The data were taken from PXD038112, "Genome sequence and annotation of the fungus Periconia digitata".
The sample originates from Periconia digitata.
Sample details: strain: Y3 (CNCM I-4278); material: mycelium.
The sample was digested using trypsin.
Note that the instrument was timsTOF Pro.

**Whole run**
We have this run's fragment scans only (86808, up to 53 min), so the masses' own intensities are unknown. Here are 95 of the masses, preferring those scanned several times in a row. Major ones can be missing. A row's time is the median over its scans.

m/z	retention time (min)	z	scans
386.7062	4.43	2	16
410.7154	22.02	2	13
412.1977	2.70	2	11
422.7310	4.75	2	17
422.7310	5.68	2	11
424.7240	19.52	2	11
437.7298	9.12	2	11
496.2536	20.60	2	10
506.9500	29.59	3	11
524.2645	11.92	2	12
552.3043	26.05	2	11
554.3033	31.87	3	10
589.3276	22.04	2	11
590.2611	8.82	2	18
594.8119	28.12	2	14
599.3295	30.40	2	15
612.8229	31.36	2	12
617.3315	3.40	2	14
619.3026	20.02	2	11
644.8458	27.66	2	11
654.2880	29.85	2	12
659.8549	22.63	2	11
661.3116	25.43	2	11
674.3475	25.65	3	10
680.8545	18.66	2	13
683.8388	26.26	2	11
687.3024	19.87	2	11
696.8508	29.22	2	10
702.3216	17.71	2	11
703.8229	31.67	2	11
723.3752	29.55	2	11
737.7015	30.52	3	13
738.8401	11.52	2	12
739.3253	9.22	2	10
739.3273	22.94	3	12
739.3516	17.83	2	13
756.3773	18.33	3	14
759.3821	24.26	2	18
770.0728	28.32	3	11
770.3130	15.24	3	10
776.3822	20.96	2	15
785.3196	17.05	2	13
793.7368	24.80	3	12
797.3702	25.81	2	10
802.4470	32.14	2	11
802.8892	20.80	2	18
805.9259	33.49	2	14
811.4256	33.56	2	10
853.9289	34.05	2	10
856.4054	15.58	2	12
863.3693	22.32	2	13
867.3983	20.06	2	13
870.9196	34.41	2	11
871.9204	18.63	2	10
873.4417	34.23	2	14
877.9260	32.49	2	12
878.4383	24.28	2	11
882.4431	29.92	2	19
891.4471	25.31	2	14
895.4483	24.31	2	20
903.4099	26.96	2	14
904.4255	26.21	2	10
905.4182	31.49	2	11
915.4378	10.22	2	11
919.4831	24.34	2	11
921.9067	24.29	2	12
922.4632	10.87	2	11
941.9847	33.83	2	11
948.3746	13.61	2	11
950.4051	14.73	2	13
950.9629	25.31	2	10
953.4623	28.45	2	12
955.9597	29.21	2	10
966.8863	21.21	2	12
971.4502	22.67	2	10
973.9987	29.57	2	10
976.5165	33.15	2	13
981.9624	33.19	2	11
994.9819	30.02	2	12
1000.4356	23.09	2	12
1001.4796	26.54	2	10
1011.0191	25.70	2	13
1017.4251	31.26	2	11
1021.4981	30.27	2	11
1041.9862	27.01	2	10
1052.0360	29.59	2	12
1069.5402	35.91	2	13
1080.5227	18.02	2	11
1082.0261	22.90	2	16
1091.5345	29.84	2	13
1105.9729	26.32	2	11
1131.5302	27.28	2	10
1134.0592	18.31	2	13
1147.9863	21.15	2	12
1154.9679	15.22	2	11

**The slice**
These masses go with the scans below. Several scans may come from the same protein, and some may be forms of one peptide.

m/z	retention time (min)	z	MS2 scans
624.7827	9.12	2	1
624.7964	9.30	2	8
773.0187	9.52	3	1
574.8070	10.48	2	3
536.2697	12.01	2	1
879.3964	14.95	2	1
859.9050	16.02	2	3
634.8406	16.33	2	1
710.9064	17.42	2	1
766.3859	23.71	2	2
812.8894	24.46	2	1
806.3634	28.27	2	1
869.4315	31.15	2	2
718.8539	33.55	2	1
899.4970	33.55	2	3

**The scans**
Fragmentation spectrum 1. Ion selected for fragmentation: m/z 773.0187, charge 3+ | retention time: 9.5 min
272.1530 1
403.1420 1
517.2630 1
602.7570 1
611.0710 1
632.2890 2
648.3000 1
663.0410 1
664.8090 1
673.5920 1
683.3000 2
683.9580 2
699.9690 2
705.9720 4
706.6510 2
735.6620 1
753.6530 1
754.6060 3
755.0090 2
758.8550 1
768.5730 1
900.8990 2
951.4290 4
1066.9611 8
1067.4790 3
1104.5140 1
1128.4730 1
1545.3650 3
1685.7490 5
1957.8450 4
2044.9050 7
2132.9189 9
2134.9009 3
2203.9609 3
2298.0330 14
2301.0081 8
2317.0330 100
Matches:
1) LASSGTDGTEAHPNTETGAQASSK (prob. 60%)
From: DUF21-domain-containing protein (PDIGIT_LOCUS4987, A0A9W4XHC2), if the peptide is right
Labelled peaks: p 2317.0330; y22 2132.9189; y22^2 1066.9611; y17 1685.7490; y19^2 951.4290; y23 2203.9609; y18^2 900.8990; b7 632.2890; b6 517.2630

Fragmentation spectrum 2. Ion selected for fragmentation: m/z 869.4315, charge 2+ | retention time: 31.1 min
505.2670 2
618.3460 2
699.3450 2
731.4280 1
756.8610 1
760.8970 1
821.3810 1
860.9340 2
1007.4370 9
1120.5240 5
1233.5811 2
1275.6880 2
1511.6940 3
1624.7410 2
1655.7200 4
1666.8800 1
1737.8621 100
Matches:
1) LLDYLLGEDHGTTYK (prob. 90%)
From: DUF21-domain-containing protein (PDIGIT_LOCUS4987, A0A9W4XHC2)
Labelled peaks: p 1737.8621; y9 1007.4370; y10 1120.5240; y13 1511.6940; b4 505.2670; b5 618.3460; p-NH3^2 860.9340; y7 821.3810; b6 731.4280

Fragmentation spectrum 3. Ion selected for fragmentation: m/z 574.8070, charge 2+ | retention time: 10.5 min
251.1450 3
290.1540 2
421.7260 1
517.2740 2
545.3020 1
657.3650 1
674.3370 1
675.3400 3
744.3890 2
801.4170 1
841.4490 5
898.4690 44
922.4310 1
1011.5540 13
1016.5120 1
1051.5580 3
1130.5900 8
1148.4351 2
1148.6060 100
Matches:
1) HLGPSNVATRP (prob. 99%)
From: DUF21-domain-containing protein (PDIGIT_LOCUS4987, A0A9W4XHC2)
Labelled peaks: p 1148.6060; y9 898.4690; y10 1011.5540; y8 841.4490; b10^2 517.2740; y7 744.3890; y6 657.3650

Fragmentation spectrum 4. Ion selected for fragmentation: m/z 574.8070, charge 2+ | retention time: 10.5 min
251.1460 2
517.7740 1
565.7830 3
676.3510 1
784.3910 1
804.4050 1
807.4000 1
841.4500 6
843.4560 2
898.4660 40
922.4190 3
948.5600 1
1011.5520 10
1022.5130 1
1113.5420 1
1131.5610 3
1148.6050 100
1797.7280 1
Same precursor as scan 3 and at about the same time. The peaks in common include that scan's y8, y9 and y10.
Matches:
1) HLGPSNVATRP (prob. 85%)
From: DUF21-domain-containing protein (PDIGIT_LOCUS4987, A0A9W4XHC2)
Labelled peaks: y9 898.4660; y10 1011.5520; y8 841.4500; b2 251.1460

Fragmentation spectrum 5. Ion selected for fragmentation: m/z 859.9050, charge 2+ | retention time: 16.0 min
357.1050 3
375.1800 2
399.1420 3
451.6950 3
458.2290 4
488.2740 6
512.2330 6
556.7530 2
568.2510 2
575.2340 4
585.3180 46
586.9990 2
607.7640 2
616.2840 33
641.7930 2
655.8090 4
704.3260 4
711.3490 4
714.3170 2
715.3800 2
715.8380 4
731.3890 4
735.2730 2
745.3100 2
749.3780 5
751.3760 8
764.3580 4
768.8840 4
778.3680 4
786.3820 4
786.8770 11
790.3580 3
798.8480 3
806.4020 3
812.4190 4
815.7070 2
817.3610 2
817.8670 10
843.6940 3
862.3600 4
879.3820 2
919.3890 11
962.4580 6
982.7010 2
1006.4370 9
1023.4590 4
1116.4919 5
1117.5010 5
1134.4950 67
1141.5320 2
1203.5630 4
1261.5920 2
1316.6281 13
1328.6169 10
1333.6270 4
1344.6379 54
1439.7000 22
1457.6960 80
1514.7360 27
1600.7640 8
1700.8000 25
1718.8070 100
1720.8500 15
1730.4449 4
Matches:
1) KGSNAGTSSESQPLLGGE (prob. 99%)
From: DUF21-domain-containing protein (PDIGIT_LOCUS4987, A0A9W4XHC2)
Labelled peaks: p 1718.8070; b15 1457.6960; b12 1134.4950; b14 1344.6379; y6 585.3180; b13^2 616.2840; b16 1514.7360; b15-H2O 1439.7000; a14 1316.6281; b10 919.3890; b11 1006.4370; y5 488.2740; b12-H2O+i 1117.5010; b12-H2O 1116.4919; b5 458.2290; b17^2 786.3820; b10-NH3^2 451.6950; b9 790.3580; b13-NH3^2 607.7640; y4 375.1800; y13 1261.5920

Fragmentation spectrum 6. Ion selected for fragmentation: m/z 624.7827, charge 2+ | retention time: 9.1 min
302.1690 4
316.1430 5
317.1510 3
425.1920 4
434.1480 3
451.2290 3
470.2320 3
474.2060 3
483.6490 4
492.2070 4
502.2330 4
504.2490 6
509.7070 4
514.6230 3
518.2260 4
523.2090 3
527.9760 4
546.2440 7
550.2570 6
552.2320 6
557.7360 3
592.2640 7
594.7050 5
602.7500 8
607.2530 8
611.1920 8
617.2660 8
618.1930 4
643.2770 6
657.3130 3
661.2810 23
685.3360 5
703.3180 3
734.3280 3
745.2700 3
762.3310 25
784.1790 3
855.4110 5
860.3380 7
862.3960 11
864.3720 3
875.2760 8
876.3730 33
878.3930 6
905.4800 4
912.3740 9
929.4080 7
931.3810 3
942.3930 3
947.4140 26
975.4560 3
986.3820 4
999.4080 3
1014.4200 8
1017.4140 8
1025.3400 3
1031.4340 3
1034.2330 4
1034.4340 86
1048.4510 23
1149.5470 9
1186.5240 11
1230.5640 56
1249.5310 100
Matches:
1) TLSANTDGAQDR (prob. 99%)
From: DUF21-domain-containing protein (PDIGIT_LOCUS4987, A0A9W4XHC2)
Labelled peaks: y10 1034.4340; y8 876.3730; y9 947.4140; y7 762.3310; y6 661.2810; y10-NH3 1017.4140; y9-H2O 929.4080; y6-H2O 643.2770; b3 302.1690; b10-NH3 942.3930; b7 703.3180; y9^2 474.2060

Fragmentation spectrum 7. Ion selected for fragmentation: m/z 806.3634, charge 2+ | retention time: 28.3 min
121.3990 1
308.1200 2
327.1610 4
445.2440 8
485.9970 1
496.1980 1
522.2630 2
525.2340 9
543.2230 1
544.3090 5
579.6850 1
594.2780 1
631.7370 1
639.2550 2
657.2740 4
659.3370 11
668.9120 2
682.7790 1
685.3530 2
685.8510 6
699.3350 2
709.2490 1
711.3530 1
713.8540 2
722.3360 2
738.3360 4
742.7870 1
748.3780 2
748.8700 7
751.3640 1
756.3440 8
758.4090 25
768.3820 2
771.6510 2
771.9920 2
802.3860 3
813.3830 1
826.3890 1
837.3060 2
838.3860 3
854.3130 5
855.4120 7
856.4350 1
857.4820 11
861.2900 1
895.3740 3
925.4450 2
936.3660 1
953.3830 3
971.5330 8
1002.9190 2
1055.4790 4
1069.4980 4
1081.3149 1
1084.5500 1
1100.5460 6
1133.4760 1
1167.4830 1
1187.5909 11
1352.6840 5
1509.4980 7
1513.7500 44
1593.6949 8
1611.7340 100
Matches:
1) SGS[Phospho]ISENVVDVNGVR (prob. 70%)
2) S[Phospho]GSISENVVDVNGVR (prob. 10%)
From: DUF21-domain-containing protein (PDIGIT_LOCUS4987, A0A9W4XHC2), if the peptide is right
Labelled peaks, taking the likeliest candidate: y7 758.4090; y11 1187.5909; y8 857.4820; y6 659.3370; b8-H3PO4 756.3440; y4 445.2440; y9 971.5330; b9-H3PO4 855.4120; y10 1100.5460; y5 544.3090; b8 854.3130; b7-H3PO4 657.2740; b11-H3PO4 1069.4980; b4-H3PO4 327.1610; b9 953.3830; b8-NH3 837.3060; y14-H3PO4^2 713.8540; y13-H3PO4^2 685.3530; b11 1167.4830; b9-NH3 936.3660

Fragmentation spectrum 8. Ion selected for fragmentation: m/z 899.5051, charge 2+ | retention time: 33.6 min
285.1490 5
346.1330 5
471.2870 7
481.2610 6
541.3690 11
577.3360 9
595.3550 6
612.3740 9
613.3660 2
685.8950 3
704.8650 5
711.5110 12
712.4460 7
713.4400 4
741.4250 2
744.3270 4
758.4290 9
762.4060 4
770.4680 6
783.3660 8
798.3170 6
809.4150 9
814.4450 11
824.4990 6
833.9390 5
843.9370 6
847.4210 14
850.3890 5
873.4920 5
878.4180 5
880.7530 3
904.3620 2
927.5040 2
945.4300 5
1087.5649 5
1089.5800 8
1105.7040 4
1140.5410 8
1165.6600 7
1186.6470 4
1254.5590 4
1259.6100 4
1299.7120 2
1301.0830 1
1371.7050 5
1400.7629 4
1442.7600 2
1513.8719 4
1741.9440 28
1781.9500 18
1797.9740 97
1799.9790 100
Matches:
1) LGNITLVSENESLAPLK (prob. 90%)
From: L-ornithine N(5)-monooxygenase [NAD(P)H] (PDIGIT_LOCUS3834, A0A9W4U856)
Labelled peaks: y15^2 814.4450; y5 541.3690; b6 612.3740; b6-NH3 595.3550; y10 1087.5649; y16-H2O^2 833.9390; y11 1186.6470; y14 1513.8719; y13 1400.7629; y12 1299.7120; b9 927.5040

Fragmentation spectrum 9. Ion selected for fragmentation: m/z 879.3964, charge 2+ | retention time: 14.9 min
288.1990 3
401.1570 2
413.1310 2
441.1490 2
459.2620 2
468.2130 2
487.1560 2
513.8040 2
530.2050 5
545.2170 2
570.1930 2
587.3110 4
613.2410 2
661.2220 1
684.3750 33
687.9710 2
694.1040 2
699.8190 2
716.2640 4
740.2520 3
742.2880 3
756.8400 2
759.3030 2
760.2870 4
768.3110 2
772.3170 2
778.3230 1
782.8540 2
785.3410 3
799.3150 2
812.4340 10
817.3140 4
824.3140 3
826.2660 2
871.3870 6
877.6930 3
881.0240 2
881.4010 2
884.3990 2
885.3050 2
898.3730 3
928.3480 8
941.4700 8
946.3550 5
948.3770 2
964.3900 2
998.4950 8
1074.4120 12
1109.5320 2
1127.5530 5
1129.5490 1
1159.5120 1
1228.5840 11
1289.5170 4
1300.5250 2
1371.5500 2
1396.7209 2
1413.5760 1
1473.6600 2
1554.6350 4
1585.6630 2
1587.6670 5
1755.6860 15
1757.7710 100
Matches:
1) AVDDETEGEQPGANGLR (prob. 99%)
From: DUF21-domain-containing protein (PDIGIT_LOCUS4987, A0A9W4XHC2)
Labelled peaks: p 1757.7710; y7 684.3750; b10 1074.4120; y12 1228.5840; y8 812.4340; y10 998.4950; b9-H2O 928.3480; y9 941.4700; y15 1587.6670; b5 530.2050; b9 946.3550; y11 1127.5530; b8 817.3140; b7 760.2870; y6 587.3110; y2 288.1990; b7-H2O 742.2880; y15-H2O^2 785.3410; y4 459.2620; y11-H2O 1109.5320; b4 401.1570; b8-H2O 799.3150; b6-H2O 613.2410; b14 1413.5760

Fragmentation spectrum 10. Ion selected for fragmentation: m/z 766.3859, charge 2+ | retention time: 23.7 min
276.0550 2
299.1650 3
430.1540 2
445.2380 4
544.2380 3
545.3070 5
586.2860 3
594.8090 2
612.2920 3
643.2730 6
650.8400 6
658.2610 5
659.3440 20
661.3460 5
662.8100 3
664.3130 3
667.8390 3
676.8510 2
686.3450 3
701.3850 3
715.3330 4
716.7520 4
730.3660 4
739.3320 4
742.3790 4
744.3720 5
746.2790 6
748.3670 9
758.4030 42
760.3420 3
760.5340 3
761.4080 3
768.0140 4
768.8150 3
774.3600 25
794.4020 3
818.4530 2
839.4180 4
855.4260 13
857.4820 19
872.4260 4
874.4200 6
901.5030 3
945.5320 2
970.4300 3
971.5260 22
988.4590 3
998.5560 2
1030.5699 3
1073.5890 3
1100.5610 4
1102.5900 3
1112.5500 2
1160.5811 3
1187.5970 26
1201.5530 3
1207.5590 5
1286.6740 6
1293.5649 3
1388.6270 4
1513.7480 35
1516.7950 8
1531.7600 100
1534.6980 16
Matches:
1) SGSISENVVDVNGVR (prob. 99%)
From: DUF21-domain-containing protein (PDIGIT_LOCUS4987, A0A9W4XHC2)
Labelled peaks: p 1531.7600; y7 758.4030; y11 1187.5970; b8 774.3600; y9 971.5260; y6 659.3440; y8 857.4820; b9-H2O 855.4260; y12^2 650.8400; b7-NH3 658.2610; y10 1100.5610; b10-H2O 970.4300; b10 988.4590; b12 1201.5530

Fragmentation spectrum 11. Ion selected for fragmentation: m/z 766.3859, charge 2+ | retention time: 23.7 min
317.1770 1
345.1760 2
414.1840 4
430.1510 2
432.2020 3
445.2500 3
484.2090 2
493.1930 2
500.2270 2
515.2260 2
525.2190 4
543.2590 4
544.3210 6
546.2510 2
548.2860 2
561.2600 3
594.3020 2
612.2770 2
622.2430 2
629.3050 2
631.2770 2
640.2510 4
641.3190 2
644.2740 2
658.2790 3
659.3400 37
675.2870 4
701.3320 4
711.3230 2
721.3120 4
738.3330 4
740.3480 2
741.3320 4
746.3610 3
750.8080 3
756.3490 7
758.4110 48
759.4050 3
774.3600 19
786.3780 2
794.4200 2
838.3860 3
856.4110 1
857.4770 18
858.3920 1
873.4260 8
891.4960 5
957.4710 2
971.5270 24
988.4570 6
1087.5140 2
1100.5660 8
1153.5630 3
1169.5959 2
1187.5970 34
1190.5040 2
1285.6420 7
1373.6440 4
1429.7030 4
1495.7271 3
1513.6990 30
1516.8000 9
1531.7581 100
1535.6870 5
The same precursor as scan 10 and at about the same time. The peaks in common include scan 10's b8, b10, y6, y7, y8, y9, y10 and y11.
Matches:
1) SGSISENVVDVNGVR (prob. 99%)
From: DUF21-domain-containing protein (PDIGIT_LOCUS4987, A0A9W4XHC2)
Labelled peaks: p 1531.7581; y7 758.4110; y6 659.3400; y11 1187.5970; y9 971.5270; b8 774.3600; y8 857.4770; y10 1100.5660; b9 873.4260; b8-H2O 756.3490; y5 544.3210; b10 988.4570; b7 675.2870; a8 746.3610; b5 432.2020; y4 445.2500; y11-H2O 1169.5959; b4 345.1760; y11^2 594.3020; b11 1087.5140; b9-NH3 856.4110

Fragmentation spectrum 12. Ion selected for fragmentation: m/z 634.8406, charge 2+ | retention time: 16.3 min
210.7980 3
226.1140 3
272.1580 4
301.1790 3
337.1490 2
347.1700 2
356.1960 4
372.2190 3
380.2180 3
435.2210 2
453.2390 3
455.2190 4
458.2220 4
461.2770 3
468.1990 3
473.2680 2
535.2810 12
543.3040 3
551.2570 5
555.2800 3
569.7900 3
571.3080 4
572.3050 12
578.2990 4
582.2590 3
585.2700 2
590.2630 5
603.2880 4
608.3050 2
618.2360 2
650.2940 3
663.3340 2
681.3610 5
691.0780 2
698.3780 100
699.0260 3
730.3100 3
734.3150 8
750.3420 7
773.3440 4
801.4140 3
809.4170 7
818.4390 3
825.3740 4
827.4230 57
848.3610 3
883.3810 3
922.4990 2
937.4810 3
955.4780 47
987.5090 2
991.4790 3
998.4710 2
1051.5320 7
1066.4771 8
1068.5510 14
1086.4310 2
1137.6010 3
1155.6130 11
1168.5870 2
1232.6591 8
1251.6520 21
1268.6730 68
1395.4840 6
Matches:
1) LSLQEPQTQPK (prob. 99%)
From: DUF21-domain-containing protein (PDIGIT_LOCUS4987, A0A9W4XHC2)
Labelled peaks: y6 698.3780; p 1268.6730; y7 827.4230; y8 955.4780; y9 1068.5510; y10 1155.6130; y9-NH3 1051.5320; y7-H2O 809.4170; y6-NH3 681.3610; b5 571.3080; internal-SLQE 458.2220; internal-PQTQ 455.2190; y10^2 578.2990; y3 372.2190; y8-H2O 937.4810; y10-NH3^2 569.7900; y10-H2O 1137.6010; y4 473.2680

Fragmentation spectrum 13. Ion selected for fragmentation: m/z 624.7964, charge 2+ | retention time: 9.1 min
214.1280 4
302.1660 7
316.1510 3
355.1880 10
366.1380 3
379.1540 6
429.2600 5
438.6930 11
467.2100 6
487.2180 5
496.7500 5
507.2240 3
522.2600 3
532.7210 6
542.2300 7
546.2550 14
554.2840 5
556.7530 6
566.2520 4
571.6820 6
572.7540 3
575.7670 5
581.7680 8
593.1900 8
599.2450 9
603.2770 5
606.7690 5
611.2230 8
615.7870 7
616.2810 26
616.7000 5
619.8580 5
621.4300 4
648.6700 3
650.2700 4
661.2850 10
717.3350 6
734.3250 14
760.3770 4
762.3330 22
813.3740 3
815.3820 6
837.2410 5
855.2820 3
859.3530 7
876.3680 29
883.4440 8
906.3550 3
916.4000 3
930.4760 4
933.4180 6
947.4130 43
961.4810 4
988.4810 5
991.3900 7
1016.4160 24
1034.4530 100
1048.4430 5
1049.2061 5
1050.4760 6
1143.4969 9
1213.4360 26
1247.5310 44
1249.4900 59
The same precursor as scan 6 and at about the same time. Recurring here: scan 6's b3, y6, y7, y8, y9 and y10.
Matches:
1) TLSANTDGAQDR (prob. 90%)
From: DUF21-domain-containing protein (PDIGIT_LOCUS4987, A0A9W4XHC2)
Labelled peaks: y10 1034.4530; y9 947.4130; y8 876.3680; p-NH3^2 616.2810; y10-H2O 1016.4160; y7 762.3330; y5 546.2550; y8^2 438.6930; y6 661.2850; y8-NH3 859.3530; p-H2O^2 615.7870; b3 302.1660; b9-H2O 813.3740

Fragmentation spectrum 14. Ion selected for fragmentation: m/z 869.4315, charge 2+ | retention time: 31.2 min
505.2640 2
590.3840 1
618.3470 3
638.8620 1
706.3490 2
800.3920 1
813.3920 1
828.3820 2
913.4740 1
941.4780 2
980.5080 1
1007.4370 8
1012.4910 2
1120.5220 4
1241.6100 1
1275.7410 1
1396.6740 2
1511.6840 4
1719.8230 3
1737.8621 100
Same precursor as scan 2 and at about the same time. Shared peaks include that scan's b4, b5, y9, y10 and y13.
Matches:
1) LLDYLLGEDHGTTYK (prob. 90%)
From: DUF21-domain-containing protein (PDIGIT_LOCUS4987, A0A9W4XHC2)
Labelled peaks: p 1737.8621; y9 1007.4370; y13 1511.6840; y10 1120.5220; b5 618.3470; b4 505.2640; y6 706.3490; y12 1396.6740

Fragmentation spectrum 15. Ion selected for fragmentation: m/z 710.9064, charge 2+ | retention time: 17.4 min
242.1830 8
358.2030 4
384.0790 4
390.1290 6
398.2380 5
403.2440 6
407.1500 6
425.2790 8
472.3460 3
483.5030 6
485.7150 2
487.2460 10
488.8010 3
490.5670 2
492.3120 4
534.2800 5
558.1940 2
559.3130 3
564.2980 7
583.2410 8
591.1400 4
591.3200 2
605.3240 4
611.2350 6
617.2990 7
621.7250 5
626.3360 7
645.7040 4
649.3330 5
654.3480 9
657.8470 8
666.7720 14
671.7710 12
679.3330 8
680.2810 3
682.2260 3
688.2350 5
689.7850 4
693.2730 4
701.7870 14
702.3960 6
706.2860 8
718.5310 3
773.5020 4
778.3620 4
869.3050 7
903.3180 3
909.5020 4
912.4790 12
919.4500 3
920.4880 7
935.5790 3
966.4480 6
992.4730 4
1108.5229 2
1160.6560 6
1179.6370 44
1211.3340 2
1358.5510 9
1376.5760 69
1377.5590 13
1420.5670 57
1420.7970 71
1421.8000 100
Matches:
1) IKPGIPNTIPENK (prob. 25%)
From: DUF21-domain-containing protein (PDIGIT_LOCUS4987, A0A9W4XHC2), if the peptide is right
Labelled peaks: p+i 1421.8000; p 1420.7970; y11 1179.6370; y8 912.4790; y4 487.2460; b2 242.1830; p-NH3^2 702.3960; b11 1160.6560; b5-NH3 492.3120

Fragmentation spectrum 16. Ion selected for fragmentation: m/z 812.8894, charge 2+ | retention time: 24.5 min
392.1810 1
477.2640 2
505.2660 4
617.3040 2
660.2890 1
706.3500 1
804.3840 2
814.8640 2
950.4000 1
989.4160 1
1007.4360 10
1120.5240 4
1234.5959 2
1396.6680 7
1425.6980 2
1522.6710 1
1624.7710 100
Relative to scan 2, the neutral mass is about 113.08 Da lighter. Shared peaks include scan 2's y9 and y10. Shifted by that mass: that scan's b4 to 392.1810 (b3 here), b5 to 505.2660 (b4 here).
Matches:
1) LDYLLGEDHGTTYK (prob. 90%)
From: DUF21-domain-containing protein (PDIGIT_LOCUS4987, A0A9W4XHC2)
Labelled peaks: p 1624.7710; y9 1007.4360; y12 1396.6680; y10 1120.5240; b4 505.2660; p-NH3^2 804.3840; y11^2 617.3040; b3 392.1810; y6 706.3500

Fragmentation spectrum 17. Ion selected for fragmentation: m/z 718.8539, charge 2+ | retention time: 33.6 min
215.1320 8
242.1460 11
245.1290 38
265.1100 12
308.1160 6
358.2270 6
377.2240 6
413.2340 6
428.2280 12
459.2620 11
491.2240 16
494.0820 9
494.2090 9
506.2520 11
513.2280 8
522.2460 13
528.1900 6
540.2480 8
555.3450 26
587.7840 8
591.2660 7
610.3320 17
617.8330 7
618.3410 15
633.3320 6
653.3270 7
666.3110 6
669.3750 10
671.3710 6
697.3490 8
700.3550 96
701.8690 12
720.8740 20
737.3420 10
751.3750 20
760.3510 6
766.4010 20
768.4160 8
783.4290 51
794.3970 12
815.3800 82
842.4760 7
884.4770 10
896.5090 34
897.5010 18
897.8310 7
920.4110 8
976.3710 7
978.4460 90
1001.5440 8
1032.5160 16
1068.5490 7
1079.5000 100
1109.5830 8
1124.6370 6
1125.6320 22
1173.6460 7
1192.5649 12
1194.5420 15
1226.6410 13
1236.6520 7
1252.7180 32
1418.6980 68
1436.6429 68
Matches:
1) MLITYDPEDALR (prob. 99%)
From: DUF21-domain-containing protein (PDIGIT_LOCUS4987, A0A9W4XHC2)
Labelled peaks: y9 1079.5000; y6 700.3550; y8 978.4460; y7 815.3800; b2 245.1290; y10 1192.5649; b4 459.2620; b6 737.3420; y10-H2O^2 587.7840; y9^2 540.2480; y11^2 653.3270

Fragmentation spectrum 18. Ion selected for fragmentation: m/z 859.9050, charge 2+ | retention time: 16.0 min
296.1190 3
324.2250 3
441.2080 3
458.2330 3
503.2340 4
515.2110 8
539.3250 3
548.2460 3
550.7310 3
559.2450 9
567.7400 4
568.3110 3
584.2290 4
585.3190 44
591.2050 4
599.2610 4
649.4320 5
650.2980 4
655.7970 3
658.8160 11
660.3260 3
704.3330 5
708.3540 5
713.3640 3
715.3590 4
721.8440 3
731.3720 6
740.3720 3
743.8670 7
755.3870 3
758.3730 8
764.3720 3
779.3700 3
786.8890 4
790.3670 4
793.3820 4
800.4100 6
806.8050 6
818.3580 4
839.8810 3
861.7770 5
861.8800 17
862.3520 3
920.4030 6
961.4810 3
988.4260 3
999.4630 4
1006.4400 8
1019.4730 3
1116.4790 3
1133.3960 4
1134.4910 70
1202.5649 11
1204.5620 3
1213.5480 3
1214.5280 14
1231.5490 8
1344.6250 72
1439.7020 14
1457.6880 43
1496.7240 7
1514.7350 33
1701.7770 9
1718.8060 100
The same precursor as scan 5 and at about the same time. The peaks in common include that scan's b5, b9, b11, b12, b14, b16 and y6.
Matches:
1) KGSNAGTSSESQPLLGGE (prob. 99%)
From: DUF21-domain-containing protein (PDIGIT_LOCUS4987, A0A9W4XHC2)
Labelled peaks: p 1718.8060; b14 1344.6250; b12 1134.4910; y6 585.3190; b16 1514.7350; b13-NH3 1214.5280; b15-H2O 1439.7020; b12-NH3^2 559.2450; b13 1231.5490; b11 1006.4400; b16-H2O 1496.7240; y8 800.4100; y10-NH3 999.4630; b9 790.3670; b11-H2O 988.4260; b12-H2O 1116.4790; b5 458.2330; b13-H2O 1213.5480; internal-PLL 324.2250; b5-NH3 441.2080; y12 1204.5620

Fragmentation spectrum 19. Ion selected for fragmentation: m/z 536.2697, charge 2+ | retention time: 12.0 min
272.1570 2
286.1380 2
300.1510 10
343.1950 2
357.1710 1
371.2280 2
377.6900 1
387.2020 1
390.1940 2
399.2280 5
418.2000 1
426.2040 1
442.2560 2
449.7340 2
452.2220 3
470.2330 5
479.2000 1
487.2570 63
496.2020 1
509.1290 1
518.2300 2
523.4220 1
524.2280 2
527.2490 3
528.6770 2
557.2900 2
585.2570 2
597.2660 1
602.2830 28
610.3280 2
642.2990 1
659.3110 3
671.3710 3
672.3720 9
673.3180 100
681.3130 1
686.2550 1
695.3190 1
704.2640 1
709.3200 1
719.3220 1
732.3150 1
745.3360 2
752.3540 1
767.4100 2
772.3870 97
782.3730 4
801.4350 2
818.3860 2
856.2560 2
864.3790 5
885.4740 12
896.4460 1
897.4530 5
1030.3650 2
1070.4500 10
Matches:
1) GEIVADPNTR (prob. 99%)
From: DUF21-domain-containing protein (PDIGIT_LOCUS4987, A0A9W4XHC2)
Labelled peaks: y6 673.3180; y7 772.3870; y4 487.2570; y5 602.2830; y8 885.4740; b3 300.1510; y4-NH3 470.2330; a3 272.1570; y5-NH3 585.2570; internal-VAD 286.1380; y7-H2O^2 377.6900

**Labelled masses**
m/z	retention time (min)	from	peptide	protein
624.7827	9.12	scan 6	TLSANTDGAQDR	DUF21-domain-containing protein (A0A9W4XHC2)
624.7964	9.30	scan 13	TLSANTDGAQDR	DUF21-domain-containing protein (A0A9W4XHC2)
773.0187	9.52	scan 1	LASSGTDGTEAHPNTETGAQASSK (uncertain)	DUF21-domain-containing protein (A0A9W4XHC2), if the peptide is right
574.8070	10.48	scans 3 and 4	HLGPSNVATRP	DUF21-domain-containing protein (A0A9W4XHC2)
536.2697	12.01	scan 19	GEIVADPNTR	DUF21-domain-containing protein (A0A9W4XHC2)
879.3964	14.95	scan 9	AVDDETEGEQPGANGLR	DUF21-domain-containing protein (A0A9W4XHC2)
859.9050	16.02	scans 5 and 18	KGSNAGTSSESQPLLGGE	DUF21-domain-containing protein (A0A9W4XHC2)
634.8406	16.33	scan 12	LSLQEPQTQPK	DUF21-domain-containing protein (A0A9W4XHC2)
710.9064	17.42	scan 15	IKPGIPNTIPENK (only a guess)	DUF21-domain-containing protein (A0A9W4XHC2), if the peptide is right
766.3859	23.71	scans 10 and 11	SGSISENVVDVNGVR	DUF21-domain-containing protein (A0A9W4XHC2)
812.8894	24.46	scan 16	LDYLLGEDHGTTYK	DUF21-domain-containing protein (A0A9W4XHC2)
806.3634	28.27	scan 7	SGS[Phospho]ISENVVDVNGVR (uncertain)	DUF21-domain-containing protein (A0A9W4XHC2), if the peptide is right
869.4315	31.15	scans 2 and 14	LLDYLLGEDHGTTYK	DUF21-domain-containing protein (A0A9W4XHC2)
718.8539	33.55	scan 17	MLITYDPEDALR	DUF21-domain-containing protein (A0A9W4XHC2)
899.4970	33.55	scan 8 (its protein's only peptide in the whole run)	LGNITLVSENESLAPLK	L-ornithine N(5)-monooxygenase [NAD(P)H] (A0A9W4U856) (rests on one peptide)

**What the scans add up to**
- Scans 2, 3, 4, 5, 6, 9, 10, 11, 12, 13, 14, 16, 17, 18 and 19: 10 peptides of DUF21-domain-containing protein (PDIGIT_LOCUS4987, A0A9W4XHC2). These scans cover residues 289-303, 398-409, 500-509, 515-531, 533-543, 581-591, 749-763, 779-790 and 825-842 of its 842 residues. Scans 1, 7 and 15 may belong here too.